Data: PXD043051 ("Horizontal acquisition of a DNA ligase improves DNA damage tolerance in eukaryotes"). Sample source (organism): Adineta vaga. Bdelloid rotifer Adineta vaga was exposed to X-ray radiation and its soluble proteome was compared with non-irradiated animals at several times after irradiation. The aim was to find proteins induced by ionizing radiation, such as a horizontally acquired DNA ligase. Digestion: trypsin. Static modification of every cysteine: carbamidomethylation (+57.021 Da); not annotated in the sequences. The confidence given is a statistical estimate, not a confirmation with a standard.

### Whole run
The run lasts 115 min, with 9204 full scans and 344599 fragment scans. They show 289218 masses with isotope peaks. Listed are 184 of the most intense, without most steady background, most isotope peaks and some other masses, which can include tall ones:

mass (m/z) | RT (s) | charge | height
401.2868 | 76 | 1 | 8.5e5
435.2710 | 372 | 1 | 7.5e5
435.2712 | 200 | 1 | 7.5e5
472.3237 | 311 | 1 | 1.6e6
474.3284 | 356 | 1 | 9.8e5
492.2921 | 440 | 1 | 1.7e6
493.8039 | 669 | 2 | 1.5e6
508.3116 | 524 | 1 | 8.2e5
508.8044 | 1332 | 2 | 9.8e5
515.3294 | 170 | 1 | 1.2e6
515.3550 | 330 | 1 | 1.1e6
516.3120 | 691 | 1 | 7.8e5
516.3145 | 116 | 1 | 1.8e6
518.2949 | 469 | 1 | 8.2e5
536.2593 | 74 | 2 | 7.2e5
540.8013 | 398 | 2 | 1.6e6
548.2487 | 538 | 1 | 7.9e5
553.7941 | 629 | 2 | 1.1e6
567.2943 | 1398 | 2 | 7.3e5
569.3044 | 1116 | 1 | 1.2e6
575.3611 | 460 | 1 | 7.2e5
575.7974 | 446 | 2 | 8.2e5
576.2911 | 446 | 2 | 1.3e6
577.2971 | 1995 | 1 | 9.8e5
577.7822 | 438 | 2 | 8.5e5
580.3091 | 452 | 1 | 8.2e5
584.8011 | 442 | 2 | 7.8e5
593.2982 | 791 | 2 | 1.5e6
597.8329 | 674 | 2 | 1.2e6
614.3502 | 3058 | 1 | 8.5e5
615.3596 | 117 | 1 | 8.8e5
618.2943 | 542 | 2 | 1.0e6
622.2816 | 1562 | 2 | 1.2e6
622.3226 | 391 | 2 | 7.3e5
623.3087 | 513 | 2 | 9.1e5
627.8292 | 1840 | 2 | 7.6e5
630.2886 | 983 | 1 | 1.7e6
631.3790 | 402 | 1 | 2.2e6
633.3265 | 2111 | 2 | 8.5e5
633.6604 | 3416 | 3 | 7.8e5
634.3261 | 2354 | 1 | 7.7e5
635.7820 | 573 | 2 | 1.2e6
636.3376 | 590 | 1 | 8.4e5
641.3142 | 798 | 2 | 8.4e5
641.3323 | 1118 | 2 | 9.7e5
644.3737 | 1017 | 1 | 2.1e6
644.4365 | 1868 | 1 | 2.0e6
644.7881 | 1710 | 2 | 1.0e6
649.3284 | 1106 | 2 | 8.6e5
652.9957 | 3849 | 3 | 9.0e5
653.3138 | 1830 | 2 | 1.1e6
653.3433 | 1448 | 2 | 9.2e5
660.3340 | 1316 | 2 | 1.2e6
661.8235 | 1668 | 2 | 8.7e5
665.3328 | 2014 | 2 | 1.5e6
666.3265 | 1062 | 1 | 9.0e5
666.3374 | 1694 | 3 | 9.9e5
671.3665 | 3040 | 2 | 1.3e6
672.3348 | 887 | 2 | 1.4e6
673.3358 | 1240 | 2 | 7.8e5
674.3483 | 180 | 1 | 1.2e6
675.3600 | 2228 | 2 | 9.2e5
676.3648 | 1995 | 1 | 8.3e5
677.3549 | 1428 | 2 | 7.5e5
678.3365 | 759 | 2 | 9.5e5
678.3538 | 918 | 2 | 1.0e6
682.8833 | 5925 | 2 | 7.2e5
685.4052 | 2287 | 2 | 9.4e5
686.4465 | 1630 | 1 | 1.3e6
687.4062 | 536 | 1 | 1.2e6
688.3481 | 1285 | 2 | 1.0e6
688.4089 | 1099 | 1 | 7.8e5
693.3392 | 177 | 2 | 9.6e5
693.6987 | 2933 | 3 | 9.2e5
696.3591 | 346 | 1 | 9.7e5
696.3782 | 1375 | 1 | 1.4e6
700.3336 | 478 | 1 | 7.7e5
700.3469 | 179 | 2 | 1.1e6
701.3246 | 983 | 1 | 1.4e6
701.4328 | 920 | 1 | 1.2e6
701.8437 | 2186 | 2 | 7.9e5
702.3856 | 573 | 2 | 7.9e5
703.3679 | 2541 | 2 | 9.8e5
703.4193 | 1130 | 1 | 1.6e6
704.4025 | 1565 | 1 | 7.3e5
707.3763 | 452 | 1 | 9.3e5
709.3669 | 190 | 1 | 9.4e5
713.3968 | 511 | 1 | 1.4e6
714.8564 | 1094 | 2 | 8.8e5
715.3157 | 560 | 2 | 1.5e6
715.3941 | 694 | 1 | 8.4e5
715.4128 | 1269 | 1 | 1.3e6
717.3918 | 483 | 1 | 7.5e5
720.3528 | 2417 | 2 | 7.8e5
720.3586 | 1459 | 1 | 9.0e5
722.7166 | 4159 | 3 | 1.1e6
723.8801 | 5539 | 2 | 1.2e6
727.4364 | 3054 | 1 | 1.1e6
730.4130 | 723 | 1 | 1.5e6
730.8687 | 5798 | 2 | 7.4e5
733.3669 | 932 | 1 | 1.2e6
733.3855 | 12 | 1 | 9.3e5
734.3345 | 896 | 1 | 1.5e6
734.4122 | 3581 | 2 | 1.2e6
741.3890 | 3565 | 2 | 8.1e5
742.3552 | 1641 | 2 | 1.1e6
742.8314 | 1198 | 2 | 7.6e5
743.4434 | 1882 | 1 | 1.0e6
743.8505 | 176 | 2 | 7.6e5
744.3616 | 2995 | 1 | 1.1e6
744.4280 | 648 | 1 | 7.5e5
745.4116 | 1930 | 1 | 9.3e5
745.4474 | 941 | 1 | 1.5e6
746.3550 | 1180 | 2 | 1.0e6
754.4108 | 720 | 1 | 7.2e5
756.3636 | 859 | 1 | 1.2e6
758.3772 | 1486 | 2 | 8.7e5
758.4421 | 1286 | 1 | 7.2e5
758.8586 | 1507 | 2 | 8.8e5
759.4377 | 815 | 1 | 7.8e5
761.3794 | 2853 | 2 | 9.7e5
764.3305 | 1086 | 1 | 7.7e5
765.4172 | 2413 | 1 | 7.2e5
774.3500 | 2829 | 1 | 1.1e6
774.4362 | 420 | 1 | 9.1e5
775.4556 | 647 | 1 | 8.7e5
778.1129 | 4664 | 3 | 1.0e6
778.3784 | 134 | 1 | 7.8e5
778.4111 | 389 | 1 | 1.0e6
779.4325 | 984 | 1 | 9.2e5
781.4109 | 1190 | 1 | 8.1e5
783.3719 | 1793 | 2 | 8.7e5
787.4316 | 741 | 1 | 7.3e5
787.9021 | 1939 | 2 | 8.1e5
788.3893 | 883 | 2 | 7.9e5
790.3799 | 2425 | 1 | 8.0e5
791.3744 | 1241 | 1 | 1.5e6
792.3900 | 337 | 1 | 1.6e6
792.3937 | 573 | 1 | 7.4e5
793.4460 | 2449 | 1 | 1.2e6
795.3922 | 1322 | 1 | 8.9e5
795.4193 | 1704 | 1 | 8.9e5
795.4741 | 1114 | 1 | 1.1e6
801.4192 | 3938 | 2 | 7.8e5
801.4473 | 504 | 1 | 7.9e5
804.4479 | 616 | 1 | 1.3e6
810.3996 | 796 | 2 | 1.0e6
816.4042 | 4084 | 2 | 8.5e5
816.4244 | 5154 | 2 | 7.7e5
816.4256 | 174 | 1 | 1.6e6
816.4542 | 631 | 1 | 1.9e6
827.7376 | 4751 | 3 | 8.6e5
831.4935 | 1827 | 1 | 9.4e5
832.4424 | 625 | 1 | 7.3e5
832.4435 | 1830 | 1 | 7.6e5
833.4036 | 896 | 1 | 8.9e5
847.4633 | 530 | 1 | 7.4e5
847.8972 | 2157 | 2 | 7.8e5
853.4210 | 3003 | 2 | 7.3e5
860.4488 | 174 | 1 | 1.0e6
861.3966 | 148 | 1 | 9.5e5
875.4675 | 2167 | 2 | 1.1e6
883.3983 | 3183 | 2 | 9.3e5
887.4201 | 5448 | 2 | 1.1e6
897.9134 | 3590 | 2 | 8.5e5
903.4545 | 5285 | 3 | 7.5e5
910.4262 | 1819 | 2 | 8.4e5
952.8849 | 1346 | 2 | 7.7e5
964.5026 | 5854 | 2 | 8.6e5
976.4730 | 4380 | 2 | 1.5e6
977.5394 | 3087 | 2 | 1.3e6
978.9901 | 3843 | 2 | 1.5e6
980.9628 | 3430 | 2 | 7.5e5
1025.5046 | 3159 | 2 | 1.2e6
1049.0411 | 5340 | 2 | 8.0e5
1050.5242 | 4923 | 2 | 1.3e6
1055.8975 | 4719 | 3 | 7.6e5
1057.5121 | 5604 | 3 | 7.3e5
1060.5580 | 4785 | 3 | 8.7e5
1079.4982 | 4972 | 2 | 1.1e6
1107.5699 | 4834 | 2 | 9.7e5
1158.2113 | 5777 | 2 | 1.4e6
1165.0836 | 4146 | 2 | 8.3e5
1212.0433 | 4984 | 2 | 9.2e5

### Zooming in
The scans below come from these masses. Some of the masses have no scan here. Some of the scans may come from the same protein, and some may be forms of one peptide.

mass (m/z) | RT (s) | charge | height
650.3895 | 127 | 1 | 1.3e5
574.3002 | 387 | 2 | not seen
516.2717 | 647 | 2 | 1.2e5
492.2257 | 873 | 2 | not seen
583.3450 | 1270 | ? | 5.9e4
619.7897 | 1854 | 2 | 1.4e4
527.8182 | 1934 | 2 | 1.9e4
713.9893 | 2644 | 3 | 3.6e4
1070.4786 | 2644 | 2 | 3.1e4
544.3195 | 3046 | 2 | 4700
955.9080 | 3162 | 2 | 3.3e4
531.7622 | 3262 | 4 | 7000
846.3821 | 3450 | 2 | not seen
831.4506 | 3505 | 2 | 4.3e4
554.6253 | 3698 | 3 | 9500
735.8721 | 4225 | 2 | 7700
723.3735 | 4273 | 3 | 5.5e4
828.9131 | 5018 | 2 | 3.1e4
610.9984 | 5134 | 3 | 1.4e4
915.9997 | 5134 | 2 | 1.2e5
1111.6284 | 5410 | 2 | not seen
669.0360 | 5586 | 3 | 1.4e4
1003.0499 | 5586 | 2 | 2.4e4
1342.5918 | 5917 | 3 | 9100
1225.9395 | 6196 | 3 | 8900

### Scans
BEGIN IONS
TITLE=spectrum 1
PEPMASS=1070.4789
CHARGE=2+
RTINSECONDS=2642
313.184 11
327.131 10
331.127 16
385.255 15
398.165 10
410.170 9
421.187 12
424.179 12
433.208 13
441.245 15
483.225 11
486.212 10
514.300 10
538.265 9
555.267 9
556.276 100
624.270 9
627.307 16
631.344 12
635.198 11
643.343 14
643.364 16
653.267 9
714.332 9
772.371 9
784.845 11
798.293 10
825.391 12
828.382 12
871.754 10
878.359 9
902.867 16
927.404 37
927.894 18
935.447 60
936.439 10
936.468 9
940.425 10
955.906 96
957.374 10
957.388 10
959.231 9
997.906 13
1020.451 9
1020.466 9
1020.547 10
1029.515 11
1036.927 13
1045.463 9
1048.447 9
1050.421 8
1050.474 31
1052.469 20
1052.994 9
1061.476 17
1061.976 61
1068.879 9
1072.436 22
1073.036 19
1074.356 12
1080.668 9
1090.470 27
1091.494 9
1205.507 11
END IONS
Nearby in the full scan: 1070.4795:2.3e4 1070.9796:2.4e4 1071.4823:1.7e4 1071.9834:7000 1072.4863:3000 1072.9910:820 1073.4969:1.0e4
What each peak is:
* 556.276 = b6
* 955.906 = y17²⁺
* 1061.976 = precursor-NH3²⁺
* 935.447 = y7
* 927.404 = y16²⁺
* 1050.474 = y8
* 1090.470 = b11
* 1061.476 = precursor-H2O²⁺
* 627.307 = b7
* 331.127 = GDAS internal
* 385.255 = y3
* 441.245 = b5
* 643.343 = y5
* 828.382 = b9
* 1205.507 = b12
* 327.131 = GPGD internal
* 514.300 = y4
* 714.332 = b8
* 878.359 = b16²⁺
* 538.265 = b6-H2O
* 772.371 = y6
Proposed peptide: TKGPGDASNFDDYEEEPLR [99%]

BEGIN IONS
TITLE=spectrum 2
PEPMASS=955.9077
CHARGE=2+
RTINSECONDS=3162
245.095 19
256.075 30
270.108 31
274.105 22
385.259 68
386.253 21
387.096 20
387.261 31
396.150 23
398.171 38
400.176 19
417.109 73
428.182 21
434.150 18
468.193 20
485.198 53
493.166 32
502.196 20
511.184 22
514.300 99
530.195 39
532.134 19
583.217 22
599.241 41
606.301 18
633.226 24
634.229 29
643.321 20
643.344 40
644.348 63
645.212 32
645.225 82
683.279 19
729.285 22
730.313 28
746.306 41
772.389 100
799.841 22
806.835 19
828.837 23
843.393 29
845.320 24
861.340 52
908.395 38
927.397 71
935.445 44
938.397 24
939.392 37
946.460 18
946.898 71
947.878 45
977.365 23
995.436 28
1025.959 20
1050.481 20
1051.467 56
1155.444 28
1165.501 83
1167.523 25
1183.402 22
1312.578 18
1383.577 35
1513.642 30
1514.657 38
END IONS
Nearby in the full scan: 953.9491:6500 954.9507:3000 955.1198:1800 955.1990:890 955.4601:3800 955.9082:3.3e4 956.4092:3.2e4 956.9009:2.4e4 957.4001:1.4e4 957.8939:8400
Against scan 1, the neutral mass is about 229.14 Da lighter. Recurring here: scan 1's y3, y4, y5, y6, y7, y8 and y16²⁺. Shifted by that mass: scan 1's b7 to 398.171 (b5 here), b8 to 485.198 (b6 here), b9 to 599.241 (b7 here), b11 to 861.340 (b9 here).
What each peak is:
* 772.389 = y6
* 514.300 = y4
* 1165.501 = y9
* 927.397 = y16²⁺
* 946.898 = precursor-H2O²⁺
* 385.259 = y3
* 485.198 = b6
* 861.340 = b9
* 935.445 = y7
* 599.241 = b7
* 746.306 = b8
* 643.344 = y5
* 398.171 = b5
* 1514.657 = y12 M+1
* 270.108 = PGD internal
* 1513.642 = y12
* 274.105 = DAS internal
* 729.285 = b8-NH3
* 1050.481 = y8
* 1312.578 = y10
Proposed peptide: GPGDASNFDDYEEEPLR [99%]

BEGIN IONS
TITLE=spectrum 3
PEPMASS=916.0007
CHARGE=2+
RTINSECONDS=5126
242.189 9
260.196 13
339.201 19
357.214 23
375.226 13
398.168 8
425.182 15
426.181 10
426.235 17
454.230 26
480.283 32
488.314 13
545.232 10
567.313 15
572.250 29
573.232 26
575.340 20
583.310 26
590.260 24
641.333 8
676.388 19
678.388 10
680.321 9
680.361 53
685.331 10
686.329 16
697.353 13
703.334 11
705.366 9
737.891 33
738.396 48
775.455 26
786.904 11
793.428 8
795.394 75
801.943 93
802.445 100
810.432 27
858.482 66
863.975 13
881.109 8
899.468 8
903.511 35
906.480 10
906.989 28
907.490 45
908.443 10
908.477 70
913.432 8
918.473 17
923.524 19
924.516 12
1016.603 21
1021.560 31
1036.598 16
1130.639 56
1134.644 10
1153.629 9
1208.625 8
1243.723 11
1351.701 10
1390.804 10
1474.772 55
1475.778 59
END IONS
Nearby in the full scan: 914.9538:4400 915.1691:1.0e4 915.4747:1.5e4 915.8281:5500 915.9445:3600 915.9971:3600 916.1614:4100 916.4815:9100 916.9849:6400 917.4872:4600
What each peak is:
* 802.445 = y14²⁺ M+1
* 801.943 = y14²⁺
* 795.394 = y7
* 908.477 = y8
* 858.482 = y15²⁺
* 1475.778 = y13 M+1
* 1474.772 = y13
* 680.361 = y6
* 738.396 = y13²⁺ M+1
* 907.490 = precursor-NH3²⁺
* 737.891 = y13²⁺
* 480.283 = y4
* 1021.560 = y9
* 906.989 = precursor-H2O²⁺
* 810.432 = b7
* 583.310 = b5
* 454.230 = PENL internal
* 357.214 = b3
* 339.201 = b3-H2O
* 923.524 = b8
* 1036.598 = b9
* 567.313 = b10-H2O²⁺
* 260.196 = y2
* 697.353 = b6
* 1134.644 = y10
* 1351.701 = b12
* 906.480 = b8-NH3
* 242.189 = y2-H2O
* 680.321 = b6-NH3
* 793.428 = y14-NH3²⁺
Proposed peptide: DLKPENLLIDAEGYLK [99%]

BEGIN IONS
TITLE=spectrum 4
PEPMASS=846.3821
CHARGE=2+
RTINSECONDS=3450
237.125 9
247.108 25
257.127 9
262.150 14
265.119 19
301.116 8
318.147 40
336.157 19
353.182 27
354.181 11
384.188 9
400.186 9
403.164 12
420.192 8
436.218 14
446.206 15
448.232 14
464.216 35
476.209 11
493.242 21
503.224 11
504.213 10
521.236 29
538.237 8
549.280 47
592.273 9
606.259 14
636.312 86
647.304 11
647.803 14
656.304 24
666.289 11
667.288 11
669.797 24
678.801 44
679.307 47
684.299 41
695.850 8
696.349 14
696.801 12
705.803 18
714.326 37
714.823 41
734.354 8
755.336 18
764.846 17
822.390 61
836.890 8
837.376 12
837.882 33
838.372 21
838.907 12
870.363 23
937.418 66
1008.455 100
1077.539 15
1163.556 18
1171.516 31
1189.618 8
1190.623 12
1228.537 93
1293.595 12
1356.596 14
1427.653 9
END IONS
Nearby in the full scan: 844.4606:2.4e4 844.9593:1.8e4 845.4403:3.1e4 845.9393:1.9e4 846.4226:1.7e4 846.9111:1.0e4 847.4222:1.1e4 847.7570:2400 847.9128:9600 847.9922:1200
What each peak is:
* 1008.455 = y8
* 1228.537 = y10
* 636.312 = y5
* 937.418 = y7
* 822.390 = y6
* 679.307 = y11²⁺ M+1
* 549.280 = y4
* 678.801 = y11²⁺
* 684.299 = b6
* 714.823 = y12²⁺ M+1
* 318.147 = b3-H2O
* 714.326 = y12²⁺
* 464.216 = b4
* 1171.516 = y9
* 521.236 = b5
* 247.108 = b2-H2O
* 656.304 = a6
* 669.797 = y11-H2O²⁺
* 870.363 = b8
* 493.242 = a5
* 265.119 = b2
* 336.157 = b3
* 755.336 = b7
* 705.803 = y12-NH3²⁺
* 764.846 = y13²⁺
* 446.206 = b4-H2O
* 436.218 = a4
* 606.259 = y10-NH3²⁺
* 448.232 = y3
* 262.150 = y2
* 1356.596 = y11
* 837.376 = precursor-H2O²⁺
* 503.224 = b5-H2O
* 666.289 = b6-H2O
* 504.213 = b5-NH3
* 237.125 = a2
Proposed peptide: YTAQGYADWSTWSR [99%]

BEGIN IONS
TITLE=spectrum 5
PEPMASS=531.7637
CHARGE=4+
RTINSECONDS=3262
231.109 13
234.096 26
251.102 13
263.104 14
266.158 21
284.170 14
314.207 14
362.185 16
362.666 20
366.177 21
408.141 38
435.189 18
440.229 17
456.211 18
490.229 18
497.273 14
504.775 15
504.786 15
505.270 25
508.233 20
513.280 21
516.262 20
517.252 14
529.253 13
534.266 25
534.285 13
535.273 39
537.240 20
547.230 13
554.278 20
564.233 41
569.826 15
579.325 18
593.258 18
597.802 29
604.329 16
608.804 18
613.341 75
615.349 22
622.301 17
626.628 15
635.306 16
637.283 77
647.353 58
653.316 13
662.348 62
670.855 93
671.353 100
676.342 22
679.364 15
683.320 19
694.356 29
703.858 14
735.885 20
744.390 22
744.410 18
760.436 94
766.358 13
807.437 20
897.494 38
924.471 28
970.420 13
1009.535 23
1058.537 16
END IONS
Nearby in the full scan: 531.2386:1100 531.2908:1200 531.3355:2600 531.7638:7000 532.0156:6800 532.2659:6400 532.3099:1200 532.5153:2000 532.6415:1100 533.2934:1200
What each peak is:
* 671.353 = y11²⁺ M+1
* 760.436 = y6
* 670.855 = y11²⁺
* 637.283 = b5
* 613.341 = y10²⁺
* 662.348 = y11-NH3²⁺
* 647.353 = y5
* 408.141 = DYE internal
* 897.494 = y7
* 534.266 = y4
* 744.390 = y12²⁺
* 513.280 = y8²⁺
* 516.262 = y4-H2O
* 508.233 = b4
* 735.885 = y12-NH3²⁺
* 490.229 = b4-H2O
* 604.329 = y10-H2O²⁺
* 504.775 = y8-NH3²⁺
* 569.826 = y9²⁺
* 284.170 = y2
* 263.104 = FD internal
* 314.207 = LIS internal
* 251.102 = SY internal
Proposed peptide: TKDYEFDSIQHLISYHK [99%]

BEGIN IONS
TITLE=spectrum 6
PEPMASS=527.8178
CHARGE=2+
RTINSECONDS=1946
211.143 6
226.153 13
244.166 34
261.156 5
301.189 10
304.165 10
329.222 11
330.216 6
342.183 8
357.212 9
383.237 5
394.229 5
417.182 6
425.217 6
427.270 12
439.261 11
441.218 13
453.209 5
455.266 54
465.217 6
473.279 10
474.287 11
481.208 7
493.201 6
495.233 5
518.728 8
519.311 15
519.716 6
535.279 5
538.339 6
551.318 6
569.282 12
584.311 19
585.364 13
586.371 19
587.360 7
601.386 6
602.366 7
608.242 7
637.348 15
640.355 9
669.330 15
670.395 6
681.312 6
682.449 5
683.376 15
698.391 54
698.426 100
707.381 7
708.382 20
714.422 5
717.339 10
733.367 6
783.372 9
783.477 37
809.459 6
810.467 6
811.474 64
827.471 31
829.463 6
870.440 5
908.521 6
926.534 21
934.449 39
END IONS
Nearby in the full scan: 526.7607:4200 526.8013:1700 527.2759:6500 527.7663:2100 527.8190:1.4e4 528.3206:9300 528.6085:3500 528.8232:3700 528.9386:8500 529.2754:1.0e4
What each peak is:
* 698.426 = y6
* 811.474 = b7
* 698.391 = b6
* 455.266 = y8-NH3²⁺
* 783.477 = a7
* 244.166 = y2
* 827.471 = y7
* 926.534 = y8
* 519.311 = precursor-NH3²⁺
* 226.153 = y2-H2O
* 329.222 = a3
* 301.189 = y5²⁺
* 357.212 = b3
* 342.183 = PPF internal
* 908.521 = b8
* 211.143 = b2-NH3
* 551.318 = b5
* 670.395 = a6
* 809.459 = y7-H2O
Proposed peptide: KVEPPFIPK [99%]

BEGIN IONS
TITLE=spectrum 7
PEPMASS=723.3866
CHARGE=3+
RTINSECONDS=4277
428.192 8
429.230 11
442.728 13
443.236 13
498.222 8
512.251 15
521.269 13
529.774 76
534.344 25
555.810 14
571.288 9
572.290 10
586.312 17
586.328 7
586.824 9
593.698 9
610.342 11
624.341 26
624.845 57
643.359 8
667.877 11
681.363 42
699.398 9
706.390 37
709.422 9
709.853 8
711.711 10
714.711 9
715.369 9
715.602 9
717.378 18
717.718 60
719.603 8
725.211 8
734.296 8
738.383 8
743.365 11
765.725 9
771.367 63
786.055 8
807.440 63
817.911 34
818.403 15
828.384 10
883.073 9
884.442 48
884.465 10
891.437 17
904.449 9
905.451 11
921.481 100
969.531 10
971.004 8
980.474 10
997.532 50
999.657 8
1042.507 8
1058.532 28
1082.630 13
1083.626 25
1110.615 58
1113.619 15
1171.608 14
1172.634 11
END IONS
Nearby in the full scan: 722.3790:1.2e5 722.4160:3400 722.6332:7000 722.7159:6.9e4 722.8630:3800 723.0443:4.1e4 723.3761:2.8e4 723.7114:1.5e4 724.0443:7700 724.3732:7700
What each peak is: none made
Proposed peptide: unassigned

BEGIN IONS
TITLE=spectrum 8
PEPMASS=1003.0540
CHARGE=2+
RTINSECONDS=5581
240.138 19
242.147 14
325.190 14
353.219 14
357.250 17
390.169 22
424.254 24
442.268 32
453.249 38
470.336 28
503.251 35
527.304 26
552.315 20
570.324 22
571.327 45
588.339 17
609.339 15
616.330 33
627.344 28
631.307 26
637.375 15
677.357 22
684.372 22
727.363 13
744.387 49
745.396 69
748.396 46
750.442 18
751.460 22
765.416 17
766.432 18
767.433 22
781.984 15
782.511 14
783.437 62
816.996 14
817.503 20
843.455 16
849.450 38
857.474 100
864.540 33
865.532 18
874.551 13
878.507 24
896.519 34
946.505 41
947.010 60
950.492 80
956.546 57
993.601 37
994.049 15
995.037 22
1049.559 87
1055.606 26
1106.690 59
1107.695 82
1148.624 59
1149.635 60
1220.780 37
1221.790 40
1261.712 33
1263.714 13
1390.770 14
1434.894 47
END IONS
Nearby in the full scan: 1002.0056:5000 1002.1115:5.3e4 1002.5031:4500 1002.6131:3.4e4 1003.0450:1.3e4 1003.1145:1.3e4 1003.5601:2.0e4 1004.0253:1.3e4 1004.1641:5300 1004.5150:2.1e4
What each peak is:
* 857.474 = b7
* 1049.559 = y10
* 950.492 = y9
* 1149.635 = y11 M+1
* 947.010 = y17²⁺ M+1
* 1148.624 = y11
* 956.546 = b8
* 744.387 = b6
* 748.396 = y7
* 946.505 = y17²⁺
* 849.450 = y8
* 503.251 = b4
* 616.330 = b5
* 1261.712 = y12
* 1055.606 = b9
* 631.307 = PEYLQ internal
* 390.169 = PEY internal
* 677.357 = y6
* 588.339 = a5
* 994.049 = precursor-H2O²⁺
* 727.363 = b6-NH3
Proposed peptide: IPEYLQIVVTTANSLSTR [99%]

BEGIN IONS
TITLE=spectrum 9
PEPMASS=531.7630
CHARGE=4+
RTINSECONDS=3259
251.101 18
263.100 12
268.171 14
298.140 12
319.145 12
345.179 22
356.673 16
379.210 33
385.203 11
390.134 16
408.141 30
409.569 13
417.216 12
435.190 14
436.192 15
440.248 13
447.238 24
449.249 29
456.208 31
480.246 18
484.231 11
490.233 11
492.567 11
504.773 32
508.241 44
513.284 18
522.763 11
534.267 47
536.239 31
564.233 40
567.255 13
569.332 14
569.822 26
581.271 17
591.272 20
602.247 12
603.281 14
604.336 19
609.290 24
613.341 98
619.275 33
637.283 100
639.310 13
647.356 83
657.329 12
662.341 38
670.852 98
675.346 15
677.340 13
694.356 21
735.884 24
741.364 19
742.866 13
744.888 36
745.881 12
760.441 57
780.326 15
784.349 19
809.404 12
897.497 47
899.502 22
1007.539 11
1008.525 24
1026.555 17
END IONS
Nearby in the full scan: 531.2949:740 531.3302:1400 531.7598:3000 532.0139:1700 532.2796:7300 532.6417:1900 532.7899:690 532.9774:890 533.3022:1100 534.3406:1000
Same precursor as scan 5 and at about the same time. Recurring here: scan 5's y4, y5, y6, y7, y8²⁺, y9²⁺, y10²⁺ and y11²⁺.
What each peak is:
* 637.283 = b5
* 613.341 = y10²⁺
* 670.852 = y11²⁺
* 647.356 = y5
* 760.441 = y6
* 534.267 = y4
* 897.497 = y7
* 508.241 = b4
* 662.341 = y11-NH3²⁺
* 379.210 = IQH internal
* 619.275 = b5-H2O
* 504.773 = y8-NH3²⁺
* 536.239 = KDYE internal
* 408.141 = DYE internal
* 449.249 = y7²⁺
* 569.822 = y9²⁺
* 609.290 = a5
* 447.238 = y3
* 735.884 = y12-NH3²⁺
* 1008.525 = y8-NH3
* 345.179 = b3
* 784.349 = b6
* 604.336 = y10-H2O²⁺
* 513.284 = y8²⁺
* 480.246 = a4
* 251.101 = SY internal
* 390.134 = DYE-H2O internal
* 440.248 = y7-H2O²⁺
* 319.145 = b5²⁺
* 490.233 = b4-H2O
* 1007.539 = y8-H2O
Proposed peptide: TKDYEFDSIQHLISYHK [99%]

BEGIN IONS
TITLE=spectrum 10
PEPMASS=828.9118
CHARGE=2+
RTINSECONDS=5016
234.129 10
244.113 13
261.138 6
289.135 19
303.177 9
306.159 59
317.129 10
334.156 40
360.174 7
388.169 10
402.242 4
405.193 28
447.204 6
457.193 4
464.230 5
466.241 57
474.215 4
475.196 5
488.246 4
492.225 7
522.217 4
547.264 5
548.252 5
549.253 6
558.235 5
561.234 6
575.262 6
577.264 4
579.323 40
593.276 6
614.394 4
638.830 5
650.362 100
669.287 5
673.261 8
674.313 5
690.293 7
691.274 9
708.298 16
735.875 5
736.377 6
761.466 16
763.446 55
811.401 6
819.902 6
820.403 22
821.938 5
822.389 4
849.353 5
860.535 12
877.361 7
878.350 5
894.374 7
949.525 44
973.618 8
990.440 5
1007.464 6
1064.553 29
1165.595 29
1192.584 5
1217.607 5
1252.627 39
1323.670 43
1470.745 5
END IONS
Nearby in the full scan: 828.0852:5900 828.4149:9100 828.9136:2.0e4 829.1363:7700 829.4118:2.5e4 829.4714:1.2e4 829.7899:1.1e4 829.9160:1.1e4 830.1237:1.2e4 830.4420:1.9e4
What each peak is:
* 650.362 = y5
* 306.159 = a2
* 466.241 = y3
* 763.446 = y6
* 949.525 = y7
* 1323.670 = y11
* 579.323 = y4
* 334.156 = b2
* 1252.627 = y10
* 1064.553 = y8
* 1165.595 = y9
* 405.193 = b3
* 820.403 = precursor-NH3²⁺
* 708.298 = b6
* 303.177 = y2
* 894.374 = b7
* 690.293 = b6-H2O
* 492.225 = b4
* 1007.464 = b8
* 575.262 = b5-H2O
* 819.902 = precursor-H2O²⁺
* 736.377 = y12²⁺ M+1
* 593.276 = b5
* 1470.745 = y12
* 464.230 = a4
* 735.875 = y12²⁺
* 474.215 = b4-H2O
Proposed peptide: WFASTDWIAIYQR [99%]

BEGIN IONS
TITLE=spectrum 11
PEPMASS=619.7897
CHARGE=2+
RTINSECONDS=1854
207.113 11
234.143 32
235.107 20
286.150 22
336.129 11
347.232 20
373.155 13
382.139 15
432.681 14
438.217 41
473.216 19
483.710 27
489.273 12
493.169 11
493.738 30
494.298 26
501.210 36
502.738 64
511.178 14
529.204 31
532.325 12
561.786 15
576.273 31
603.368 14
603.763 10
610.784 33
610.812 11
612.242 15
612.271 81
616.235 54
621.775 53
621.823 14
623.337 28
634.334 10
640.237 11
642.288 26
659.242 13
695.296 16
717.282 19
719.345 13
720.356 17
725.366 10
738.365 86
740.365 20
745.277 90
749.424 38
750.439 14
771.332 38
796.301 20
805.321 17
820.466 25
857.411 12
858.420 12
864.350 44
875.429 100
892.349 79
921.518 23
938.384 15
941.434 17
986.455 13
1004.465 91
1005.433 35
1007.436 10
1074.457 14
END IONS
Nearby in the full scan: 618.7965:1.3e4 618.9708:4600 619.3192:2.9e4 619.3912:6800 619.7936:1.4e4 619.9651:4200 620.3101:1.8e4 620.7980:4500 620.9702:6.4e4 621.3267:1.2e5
What each peak is:
* 875.429 = y7
* 1004.465 = y8
* 745.277 = b6
* 738.365 = y6
* 892.349 = b7
* 502.738 = y8²⁺
* 616.235 = b5
* 864.350 = a7
* 438.217 = y7²⁺
* 501.210 = b4
* 1005.433 = b8
* 610.784 = precursor-H2O²⁺
* 234.143 = y2
* 529.204 = FEHD internal
* 576.273 = y9²⁺
* 493.738 = y8-H2O²⁺
* 623.337 = y5
* 494.298 = y4
* 347.232 = y3
* 235.107 = b2
* 473.216 = a4
* 717.282 = a6
* 720.356 = y6-H2O
* 511.178 = EHDE internal
* 1074.457 = b9-H2O
* 986.455 = y8-H2O
* 858.420 = y7-H2O M+1
* 857.411 = y7-H2O
* 207.113 = a2
Proposed peptide: SFEHDEFLSK [99%]

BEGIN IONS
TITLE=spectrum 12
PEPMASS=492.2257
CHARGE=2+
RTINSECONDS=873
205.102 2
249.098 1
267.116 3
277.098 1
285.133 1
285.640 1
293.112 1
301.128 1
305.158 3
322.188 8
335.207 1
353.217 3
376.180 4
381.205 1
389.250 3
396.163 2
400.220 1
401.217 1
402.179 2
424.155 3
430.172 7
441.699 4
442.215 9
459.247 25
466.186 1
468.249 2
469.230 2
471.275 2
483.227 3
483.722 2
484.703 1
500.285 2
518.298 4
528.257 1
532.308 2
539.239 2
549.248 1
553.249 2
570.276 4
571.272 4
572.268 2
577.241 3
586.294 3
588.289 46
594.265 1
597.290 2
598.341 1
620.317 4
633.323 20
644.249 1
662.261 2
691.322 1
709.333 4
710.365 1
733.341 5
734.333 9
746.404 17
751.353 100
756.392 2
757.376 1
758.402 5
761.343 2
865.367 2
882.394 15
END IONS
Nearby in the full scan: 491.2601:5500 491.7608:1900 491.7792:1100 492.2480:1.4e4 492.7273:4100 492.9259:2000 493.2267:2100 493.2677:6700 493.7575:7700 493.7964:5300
What each peak is:
* 751.353 = y5
* 588.289 = y4
* 459.247 = y3
* 882.394 = y6
* 734.333 = y5-NH3
* 322.188 = y2
* 430.172 = YEH internal
* 733.341 = y5-H2O
* 376.180 = y5²⁺
* 441.699 = y6²⁺
* 570.276 = y4-H2O
* 305.158 = y2-NH3
* 577.241 = YEHF internal
* 424.155 = MYE internal
* 396.163 = b3
* 865.367 = y6-NH3
* 662.261 = b5
* 205.102 = a2
* 285.133 = HF internal
* 644.249 = b5-H2O
* 293.112 = YE internal
* 285.640 = y4-H2O²⁺
Proposed peptide: TMYEHFR [99%]

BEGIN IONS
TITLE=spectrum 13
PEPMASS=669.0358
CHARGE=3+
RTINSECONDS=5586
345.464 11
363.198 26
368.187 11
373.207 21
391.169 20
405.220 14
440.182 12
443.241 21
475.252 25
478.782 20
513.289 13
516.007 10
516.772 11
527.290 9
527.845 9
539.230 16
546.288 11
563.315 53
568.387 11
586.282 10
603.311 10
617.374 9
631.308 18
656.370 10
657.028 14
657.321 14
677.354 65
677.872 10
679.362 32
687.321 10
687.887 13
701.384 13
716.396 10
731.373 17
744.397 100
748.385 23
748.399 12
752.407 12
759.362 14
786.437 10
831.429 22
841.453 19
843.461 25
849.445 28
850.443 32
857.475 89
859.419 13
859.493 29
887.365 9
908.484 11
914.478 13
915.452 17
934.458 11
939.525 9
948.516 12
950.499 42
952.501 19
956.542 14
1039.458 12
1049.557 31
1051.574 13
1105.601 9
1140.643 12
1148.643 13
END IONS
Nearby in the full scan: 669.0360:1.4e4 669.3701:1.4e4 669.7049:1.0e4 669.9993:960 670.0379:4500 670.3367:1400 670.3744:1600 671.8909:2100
Same neutral mass as scan 8, at another charge and at about the same time. Recurring here: scan 8's b7, b8, y6, y7, y8, y9, y10 and y11.
What each peak is:
* 744.397 = b6
* 857.475 = b7
* 677.354 = y6
* 563.315 = y5
* 950.499 = y9
* 1049.557 = y10
* 849.445 = y8
* 363.198 = y3
* 831.429 = y8-H2O
* 373.207 = VTTA internal
* 631.308 = PEYLQ internal
* 731.373 = y7-NH3
* 956.542 = b8
* 1148.643 = y11
* 748.399 = y7
* 516.772 = y10-NH3²⁺
* 546.288 = y5-NH3
* 716.396 = a6
* 939.525 = b8-NH3
Proposed peptide: IPEYLQIVVTTANSLSTR [98%]

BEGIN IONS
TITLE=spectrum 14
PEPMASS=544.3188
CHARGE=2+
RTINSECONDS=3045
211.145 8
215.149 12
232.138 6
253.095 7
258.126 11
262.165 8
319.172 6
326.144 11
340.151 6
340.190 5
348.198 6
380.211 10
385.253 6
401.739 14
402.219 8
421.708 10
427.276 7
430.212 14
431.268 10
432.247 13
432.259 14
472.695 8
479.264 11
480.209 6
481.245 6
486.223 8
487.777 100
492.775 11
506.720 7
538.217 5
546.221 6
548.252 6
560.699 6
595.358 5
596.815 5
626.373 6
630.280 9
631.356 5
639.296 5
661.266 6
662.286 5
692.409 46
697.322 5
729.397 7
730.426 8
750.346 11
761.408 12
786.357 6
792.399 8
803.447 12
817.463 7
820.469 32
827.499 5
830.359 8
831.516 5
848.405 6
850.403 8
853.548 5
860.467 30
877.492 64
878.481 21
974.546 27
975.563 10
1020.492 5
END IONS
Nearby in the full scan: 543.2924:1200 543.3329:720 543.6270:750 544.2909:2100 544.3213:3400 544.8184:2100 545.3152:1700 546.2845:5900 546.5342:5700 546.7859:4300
What each peak is:
* 487.777 = y9²⁺
* 877.492 = y8
* 692.409 = y6
* 820.469 = y7
* 860.467 = y8-NH3
* 974.546 = y9
* 432.259 = y4
* 401.739 = y7-H2O²⁺
* 430.212 = PGQF internal
* 803.447 = y7-NH3
* 479.264 = y9-NH3²⁺
* 402.219 = y7-NH3²⁺
* 211.145 = b2
* 319.172 = y3
* 232.138 = y2
Proposed peptide: IPGQFILSGR [99%]

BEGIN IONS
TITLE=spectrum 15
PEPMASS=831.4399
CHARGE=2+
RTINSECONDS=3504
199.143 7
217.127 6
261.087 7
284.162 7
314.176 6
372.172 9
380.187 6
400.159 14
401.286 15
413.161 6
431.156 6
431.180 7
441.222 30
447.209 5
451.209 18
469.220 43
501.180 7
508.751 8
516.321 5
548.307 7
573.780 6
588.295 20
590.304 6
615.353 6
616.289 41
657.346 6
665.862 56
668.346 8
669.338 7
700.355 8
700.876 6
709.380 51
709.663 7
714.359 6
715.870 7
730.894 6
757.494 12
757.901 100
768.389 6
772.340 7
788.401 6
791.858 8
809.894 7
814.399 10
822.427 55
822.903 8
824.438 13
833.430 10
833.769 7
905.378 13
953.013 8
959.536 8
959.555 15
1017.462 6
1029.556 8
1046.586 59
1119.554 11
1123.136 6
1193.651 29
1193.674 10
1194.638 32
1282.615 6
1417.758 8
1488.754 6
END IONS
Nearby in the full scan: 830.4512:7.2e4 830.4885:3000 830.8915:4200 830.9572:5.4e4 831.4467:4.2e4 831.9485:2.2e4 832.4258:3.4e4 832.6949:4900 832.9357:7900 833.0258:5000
What each peak is:
* 757.901 = y13²⁺
* 1046.586 = y9
* 665.862 = y11²⁺
* 822.427 = precursor-H2O²⁺
* 709.380 = y12²⁺
* 469.220 = b4
* 616.289 = b5
* 441.222 = a4
* 1193.651 = y10
* 588.295 = a5
* 451.209 = b4-H2O
* 401.286 = y3
* 959.555 = y8
* 905.378 = b8
* 757.494 = y6
* 1417.758 = y12
* 1029.556 = y9-NH3
* 772.340 = b7-H2O
* 573.780 = b10²⁺
* 657.346 = y11-NH3²⁺
* 516.321 = y4
Proposed peptide: FPSHFSSDLKDILR [50%]; FPSHFSSDLKDLLR [50%]

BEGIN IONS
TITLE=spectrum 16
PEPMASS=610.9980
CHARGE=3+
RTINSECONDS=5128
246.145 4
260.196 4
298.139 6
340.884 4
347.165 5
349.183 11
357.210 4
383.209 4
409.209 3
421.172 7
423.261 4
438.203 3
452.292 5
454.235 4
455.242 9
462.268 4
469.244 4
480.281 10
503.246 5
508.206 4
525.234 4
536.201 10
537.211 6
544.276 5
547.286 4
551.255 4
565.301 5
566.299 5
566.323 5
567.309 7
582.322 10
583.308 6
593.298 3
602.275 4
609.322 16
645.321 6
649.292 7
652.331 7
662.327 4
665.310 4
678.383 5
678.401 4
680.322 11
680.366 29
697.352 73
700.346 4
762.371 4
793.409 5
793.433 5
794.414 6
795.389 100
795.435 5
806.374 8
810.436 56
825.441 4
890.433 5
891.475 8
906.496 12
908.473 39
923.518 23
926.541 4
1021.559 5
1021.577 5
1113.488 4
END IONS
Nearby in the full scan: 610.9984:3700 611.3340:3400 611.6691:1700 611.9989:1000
The same neutral mass as scan 3, in a different charge state and at about the same time. The peaks in common include scan 3's b7, b8, y2, y4, y6, y7, y8 and y9.
What each peak is:
* 795.389 = y7
* 697.352 = b6
* 810.436 = b7
* 908.473 = y8
* 680.366 = y6
* 923.518 = b8
* 609.322 = y5
* 906.496 = b8-NH3
* 349.183 = b6²⁺
* 680.322 = b6-NH3
* 480.281 = y4
* 421.172 = AEGY internal
* 567.309 = b10-H2O²⁺
* 583.308 = b5
* 793.409 = b7-NH3
* 793.433 = y14-NH3²⁺
* 1021.559 = y9
* 565.301 = b5-H2O
* 462.268 = b8²⁺
* 423.261 = y3
* 357.210 = b3
* 260.196 = y2
* 469.244 = KPEN internal
Proposed peptide: DLKPENLLIDAEGYLK [99%]

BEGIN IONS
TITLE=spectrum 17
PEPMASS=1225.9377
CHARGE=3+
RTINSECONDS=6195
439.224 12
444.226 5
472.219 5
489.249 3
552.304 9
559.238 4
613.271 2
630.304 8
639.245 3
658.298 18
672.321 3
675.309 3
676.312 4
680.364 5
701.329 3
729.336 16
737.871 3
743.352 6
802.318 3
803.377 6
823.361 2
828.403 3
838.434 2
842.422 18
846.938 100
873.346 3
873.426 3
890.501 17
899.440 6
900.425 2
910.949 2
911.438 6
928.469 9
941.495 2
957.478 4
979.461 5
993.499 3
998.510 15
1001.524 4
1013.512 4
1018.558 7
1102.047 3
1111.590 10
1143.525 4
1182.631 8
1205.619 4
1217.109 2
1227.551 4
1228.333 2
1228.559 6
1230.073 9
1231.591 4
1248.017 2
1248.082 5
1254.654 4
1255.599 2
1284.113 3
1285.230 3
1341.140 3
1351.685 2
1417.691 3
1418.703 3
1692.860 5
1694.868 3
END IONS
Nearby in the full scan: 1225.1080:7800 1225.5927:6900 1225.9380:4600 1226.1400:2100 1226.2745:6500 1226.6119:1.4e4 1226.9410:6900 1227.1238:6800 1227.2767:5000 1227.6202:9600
What each peak is:
* 846.938 = y14²⁺
* 842.422 = b7
* 658.298 = b5
* 890.501 = y7
* 729.336 = b6
* 998.510 = b9
* 439.224 = y3
* 1111.590 = b10
* 552.304 = y4
* 928.469 = y15²⁺
* 1182.631 = b11
* 630.304 = a5
* 1018.558 = y8
* 899.440 = b8
* 472.219 = b4
* 444.226 = a4
* 1692.860 = y14
* 680.364 = y5
* 1001.524 = y8-NH3
* 1417.691 = y25²⁺
* 489.249 = PPFF internal
* 1351.685 = y11
Proposed peptide: AVDWWALGVLAYEMSAGYPPFFADQPIQIYEK [99%]

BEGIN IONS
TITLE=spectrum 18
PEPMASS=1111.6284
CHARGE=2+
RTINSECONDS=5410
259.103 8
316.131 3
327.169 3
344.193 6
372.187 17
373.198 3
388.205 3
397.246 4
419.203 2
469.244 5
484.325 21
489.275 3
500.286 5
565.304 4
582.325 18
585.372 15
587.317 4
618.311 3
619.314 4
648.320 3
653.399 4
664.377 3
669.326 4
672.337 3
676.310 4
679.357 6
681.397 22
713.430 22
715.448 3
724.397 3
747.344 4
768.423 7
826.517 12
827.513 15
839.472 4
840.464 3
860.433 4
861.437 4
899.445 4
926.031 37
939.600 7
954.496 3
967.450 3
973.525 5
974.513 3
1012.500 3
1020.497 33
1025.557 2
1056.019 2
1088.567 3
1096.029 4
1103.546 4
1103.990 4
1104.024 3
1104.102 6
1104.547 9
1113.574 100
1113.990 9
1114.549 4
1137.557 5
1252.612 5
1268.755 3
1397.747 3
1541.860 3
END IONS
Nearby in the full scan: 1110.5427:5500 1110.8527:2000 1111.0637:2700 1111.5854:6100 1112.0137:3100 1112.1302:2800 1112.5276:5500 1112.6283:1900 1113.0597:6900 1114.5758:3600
What each peak is:
* 926.031 = y17²⁺
* 681.397 = b7
* 713.430 = y6
* 484.325 = y4
* 582.325 = b6
* 372.187 = b4
* 585.372 = y5
* 826.517 = y7
* 259.103 = b3
* 939.600 = y8
* 768.423 = b8
* 344.193 = a4
* 469.244 = b5
* 839.472 = b9
* 397.246 = PIVS internal
* 653.399 = a7
* 565.304 = b6-NH3
* 327.169 = QTP internal
* 1268.755 = y11
* 664.377 = b7-NH3
* 1541.860 = y14
* 954.496 = b10
Proposed peptide: SGNIPIVSADSELLLQTPVLR [99%]

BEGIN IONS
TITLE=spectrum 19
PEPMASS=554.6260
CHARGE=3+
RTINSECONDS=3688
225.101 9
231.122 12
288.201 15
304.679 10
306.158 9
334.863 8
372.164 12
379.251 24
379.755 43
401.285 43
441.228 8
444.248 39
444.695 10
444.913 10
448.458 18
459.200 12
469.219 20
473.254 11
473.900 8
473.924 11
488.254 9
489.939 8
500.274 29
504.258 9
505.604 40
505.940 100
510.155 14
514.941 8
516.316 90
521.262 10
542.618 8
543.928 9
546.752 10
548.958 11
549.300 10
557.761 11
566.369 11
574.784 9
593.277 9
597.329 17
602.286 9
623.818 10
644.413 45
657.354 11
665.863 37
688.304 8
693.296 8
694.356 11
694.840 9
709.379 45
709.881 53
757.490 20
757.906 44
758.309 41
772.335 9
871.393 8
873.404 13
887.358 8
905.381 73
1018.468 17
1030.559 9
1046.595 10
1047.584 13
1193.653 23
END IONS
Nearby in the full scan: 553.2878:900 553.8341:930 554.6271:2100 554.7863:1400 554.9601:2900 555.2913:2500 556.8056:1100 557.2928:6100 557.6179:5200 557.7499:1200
What each peak is:
* 516.316 = y4
* 905.381 = b8
* 709.881 = y12²⁺ M+1
* 709.379 = y12²⁺
* 644.413 = y5
* 757.906 = y13²⁺
* 401.285 = y3
* 505.604 = y13³⁺
* 444.248 = SDLK internal
* 665.863 = y11²⁺
* 379.251 = y6²⁺
* 1193.653 = y10
* 469.219 = b4
* 757.490 = y6
* 597.329 = y10²⁺
* 1018.468 = b9
* 288.201 = y2
* 459.200 = SHFS internal
* 548.958 = precursor-NH3³⁺
* 473.254 = y12³⁺
* 657.354 = y11-NH3²⁺
* 1046.595 = y9
* 225.101 = SH internal
* 772.335 = b7-H2O
* 887.358 = b8-H2O
* 441.228 = a4
Proposed peptide: FPSHFSSDLKDILR [50%]; FPSHFSSDLKDLLR [50%]

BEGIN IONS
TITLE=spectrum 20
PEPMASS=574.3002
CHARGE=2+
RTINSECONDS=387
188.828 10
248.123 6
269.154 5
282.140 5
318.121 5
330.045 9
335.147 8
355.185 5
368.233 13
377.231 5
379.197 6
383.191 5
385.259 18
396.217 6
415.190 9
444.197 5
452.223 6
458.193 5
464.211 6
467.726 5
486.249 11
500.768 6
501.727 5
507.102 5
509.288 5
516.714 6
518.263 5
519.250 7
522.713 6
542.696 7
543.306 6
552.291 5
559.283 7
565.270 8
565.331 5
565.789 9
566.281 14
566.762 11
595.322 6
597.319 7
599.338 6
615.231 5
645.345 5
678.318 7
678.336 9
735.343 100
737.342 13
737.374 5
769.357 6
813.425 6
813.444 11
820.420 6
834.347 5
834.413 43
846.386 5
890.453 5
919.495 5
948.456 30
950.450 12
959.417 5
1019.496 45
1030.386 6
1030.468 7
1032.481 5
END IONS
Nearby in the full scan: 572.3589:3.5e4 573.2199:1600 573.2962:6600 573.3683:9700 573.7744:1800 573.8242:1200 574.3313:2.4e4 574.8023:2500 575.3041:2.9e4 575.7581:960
What each peak is:
* 735.343 = y6
* 1019.496 = y9
* 834.413 = y7
* 948.456 = y8
* 813.444 = b8
* 565.789 = precursor-NH3²⁺
* 335.147 = y2
* 678.318 = y5
* 396.217 = b4-NH3
* 501.727 = y9-NH3²⁺
* 318.121 = y2-NH3
Proposed peptide: KANVGTIECR [99%]

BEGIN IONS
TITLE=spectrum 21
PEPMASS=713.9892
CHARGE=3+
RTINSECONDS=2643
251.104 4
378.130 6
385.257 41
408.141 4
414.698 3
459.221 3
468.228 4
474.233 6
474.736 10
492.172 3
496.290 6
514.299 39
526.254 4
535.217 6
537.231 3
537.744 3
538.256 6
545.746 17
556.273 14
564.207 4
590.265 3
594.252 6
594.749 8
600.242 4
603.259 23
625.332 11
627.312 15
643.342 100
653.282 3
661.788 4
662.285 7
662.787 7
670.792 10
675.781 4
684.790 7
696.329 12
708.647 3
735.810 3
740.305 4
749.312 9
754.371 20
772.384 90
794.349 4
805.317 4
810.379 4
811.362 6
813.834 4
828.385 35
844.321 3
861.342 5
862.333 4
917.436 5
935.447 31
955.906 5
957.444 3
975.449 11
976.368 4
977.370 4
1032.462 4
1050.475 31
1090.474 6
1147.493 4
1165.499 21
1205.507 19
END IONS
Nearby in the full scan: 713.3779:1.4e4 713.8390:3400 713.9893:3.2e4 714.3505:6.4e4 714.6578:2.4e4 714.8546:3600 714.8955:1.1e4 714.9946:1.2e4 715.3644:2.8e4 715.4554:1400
The same neutral mass as scan 1, at another charge and at about the same time. Shared peaks include that scan's b12, y3, y4, y5, y6, y7, y8 and y17²⁺.
What each peak is:
* 643.342 = y5
* 772.384 = y6
* 385.257 = y3
* 514.299 = y4
* 828.385 = b9
* 935.447 = y7
* 1050.475 = y8
* 603.259 = b12²⁺
* 1165.499 = y9
* 754.371 = y6-H2O
* 1205.507 = b12
* 545.746 = b11²⁺
* 627.312 = b7
* 556.273 = b6
* 696.329 = b8-H2O
* 975.449 = b10
* 625.332 = y5-H2O
* 749.312 = b14²⁺
* 594.749 = b12-NH3²⁺
* 684.790 = b13²⁺
* 811.362 = b9-NH3
* 496.290 = y4-H2O
* 1090.474 = b11
* 594.252 = b12-H2O²⁺
* 378.130 = FDD internal
* 955.906 = y17²⁺
* 917.436 = y7-H2O
* 810.379 = b9-H2O
* 1147.493 = y9-H2O
* 408.141 = DYE internal
* 740.305 = b14-H2O²⁺
* 1032.462 = y8-H2O
* 813.834 = b15²⁺
* 805.317 = b15-NH3²⁺
* 468.228 = y7²⁺
* 675.781 = b13-H2O²⁺
* 459.221 = y7-H2O²⁺
* 492.172 = NFDD internal
* 957.444 = b10-H2O
* 537.231 = b11-NH3²⁺
* 414.698 = b9²⁺
Proposed peptide: TKGPGDASNFDDYEEEPLR [99%]

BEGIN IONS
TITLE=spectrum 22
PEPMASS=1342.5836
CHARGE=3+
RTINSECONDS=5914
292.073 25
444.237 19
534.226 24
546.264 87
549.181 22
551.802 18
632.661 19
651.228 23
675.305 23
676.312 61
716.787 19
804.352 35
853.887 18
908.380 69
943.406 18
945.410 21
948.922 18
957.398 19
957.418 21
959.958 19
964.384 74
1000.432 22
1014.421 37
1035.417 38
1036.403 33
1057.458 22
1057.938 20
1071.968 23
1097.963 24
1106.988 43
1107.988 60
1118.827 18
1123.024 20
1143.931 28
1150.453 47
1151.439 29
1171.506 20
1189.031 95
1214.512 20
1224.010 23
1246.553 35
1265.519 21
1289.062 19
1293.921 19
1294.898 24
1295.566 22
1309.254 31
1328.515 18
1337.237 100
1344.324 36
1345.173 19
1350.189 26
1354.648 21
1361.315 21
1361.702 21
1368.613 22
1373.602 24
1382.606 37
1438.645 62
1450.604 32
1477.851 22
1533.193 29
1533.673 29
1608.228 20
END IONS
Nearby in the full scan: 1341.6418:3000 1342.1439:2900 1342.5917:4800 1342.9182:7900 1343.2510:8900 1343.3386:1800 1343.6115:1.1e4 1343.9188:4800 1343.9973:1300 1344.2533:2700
What each peak is: none made
Proposed peptide: not identified

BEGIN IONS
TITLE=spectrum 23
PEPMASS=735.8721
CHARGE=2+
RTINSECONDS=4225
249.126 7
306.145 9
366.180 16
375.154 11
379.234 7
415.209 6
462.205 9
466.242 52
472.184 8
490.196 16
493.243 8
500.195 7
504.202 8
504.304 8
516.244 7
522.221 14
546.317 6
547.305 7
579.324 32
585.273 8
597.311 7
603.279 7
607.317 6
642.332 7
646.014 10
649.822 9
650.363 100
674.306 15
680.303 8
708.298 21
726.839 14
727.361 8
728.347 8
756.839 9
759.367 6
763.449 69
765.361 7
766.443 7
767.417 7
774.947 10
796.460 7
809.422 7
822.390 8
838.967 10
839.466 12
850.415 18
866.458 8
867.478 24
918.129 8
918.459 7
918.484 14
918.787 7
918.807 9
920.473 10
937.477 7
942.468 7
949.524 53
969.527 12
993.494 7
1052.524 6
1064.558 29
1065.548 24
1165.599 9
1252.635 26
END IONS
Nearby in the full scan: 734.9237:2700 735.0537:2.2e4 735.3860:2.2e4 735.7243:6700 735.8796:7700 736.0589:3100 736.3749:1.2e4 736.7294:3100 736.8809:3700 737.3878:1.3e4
Compared with scan 10, this peptide measures about 186.08 Da lighter. The peaks in common include scan 10's y3, y4, y5, y6, y7, y8, y9 and y10. Shifted by that mass: that scan's b4 to 306.145 (b3 here), b6 to 522.221 (b5 here), b7 to 708.298 (b6 here).
What each peak is:
* 650.363 = y5
* 763.449 = y6
* 949.524 = y7
* 466.242 = y3
* 579.324 = y4
* 1064.558 = y8
* 1252.635 = y10
* 708.298 = b6
* 490.196 = STDW internal
* 522.221 = b5
* 375.154 = ASTD internal
* 1165.599 = y9
* 306.145 = b3
* 504.202 = b5-H2O
* 680.303 = a6
* 727.361 = precursor-NH3²⁺
* 516.244 = TDWI internal
Proposed peptide: FASTDWIAIYQR [99%]

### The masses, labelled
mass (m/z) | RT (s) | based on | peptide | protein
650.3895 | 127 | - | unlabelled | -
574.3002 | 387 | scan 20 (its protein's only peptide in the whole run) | KANVGTIECR | DnaJ homolog subfamily C member 21 (A0A818RCX3) (rests on one peptide)
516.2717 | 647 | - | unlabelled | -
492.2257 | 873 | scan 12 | TMYEHFR | a variant or close relative of Glycoside hydrolase family 88 protein (A0A814RP27)
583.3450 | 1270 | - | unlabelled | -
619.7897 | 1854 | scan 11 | SFEHDEFLSK | Uncharacterized protein (A0A813VS04)
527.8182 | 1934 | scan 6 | KVEPPFIPK | cAMP-dependent protein kinase (A0A813U844)
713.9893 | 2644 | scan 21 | TKGPGDASNFDDYEEEPLR | cAMP-dependent protein kinase (A0A813U844)
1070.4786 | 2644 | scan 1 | TKGPGDASNFDDYEEEPLR | cAMP-dependent protein kinase (A0A813U844)
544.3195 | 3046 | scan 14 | IPGQFILSGR | Uncharacterized protein (A0A813VS04)
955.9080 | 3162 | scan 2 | GPGDASNFDDYEEEPLR | cAMP-dependent protein kinase (A0A813U844)
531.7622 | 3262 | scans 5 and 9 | TKDYEFDSIQHLISYHK | Uncharacterized protein (A0A813VS04)
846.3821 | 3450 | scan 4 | YTAQGYADWSTWSR | Glycoside hydrolase family 88 protein (A0A814RP27)
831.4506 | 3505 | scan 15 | FPSHFSSDLKDILR (I or L uncertain) | cAMP-dependent protein kinase (A0A813U844)
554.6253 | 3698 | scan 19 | FPSHFSSDLKDILR (I or L uncertain) | cAMP-dependent protein kinase (A0A813U844)
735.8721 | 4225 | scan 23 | FASTDWIAIYQR | cAMP-dependent protein kinase (A0A813U844)
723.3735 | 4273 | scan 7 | unlabelled | -
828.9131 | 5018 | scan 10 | WFASTDWIAIYQR | cAMP-dependent protein kinase (A0A813U844)
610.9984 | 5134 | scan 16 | DLKPENLLIDAEGYLK | cAMP-dependent protein kinase (A0A813U844)
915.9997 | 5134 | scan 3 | DLKPENLLIDAEGYLK | cAMP-dependent protein kinase (A0A813U844)
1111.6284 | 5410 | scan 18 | SGNIPIVSADSELLLQTPVLR | Uncharacterized protein (A0A813VS04)
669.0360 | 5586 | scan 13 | IPEYLQIVVTTANSLSTR | Glycoside hydrolase family 88 protein (A0A814RP27)
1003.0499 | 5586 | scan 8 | IPEYLQIVVTTANSLSTR | Glycoside hydrolase family 88 protein (A0A814RP27)
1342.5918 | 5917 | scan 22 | unlabelled | -
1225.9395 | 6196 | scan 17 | AVDWWALGVLAYEMSAGYPPFFADQPIQIYEK | cAMP-dependent protein kinase (A0A813U844)

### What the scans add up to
- Scans 1, 2, 3, 6, 10, 15, 16, 17, 19, 21 and 23: 8 peptides of cAMP-dependent protein kinase (EDS130_LOCUS5990, A0A813U844, Adineta ricciae). These scans cover residues 375-390, 427-458, 466-479 and 505-545 of its 559 residues.
- Scans 4, 8, 12 and 13: 3 peptides of Glycoside hydrolase family 88 protein (EDS130_LOCUS21855, A0A814RP27, Adineta ricciae) or of its close relatives.
- Scans 5, 9, 11, 14 and 18: 4 peptides of Uncharacterized protein (EDS130_LOCUS6982, A0A813VS04, Adineta ricciae). These scans cover residues 198-207, 269-278 and 297-334 of its 336 residues.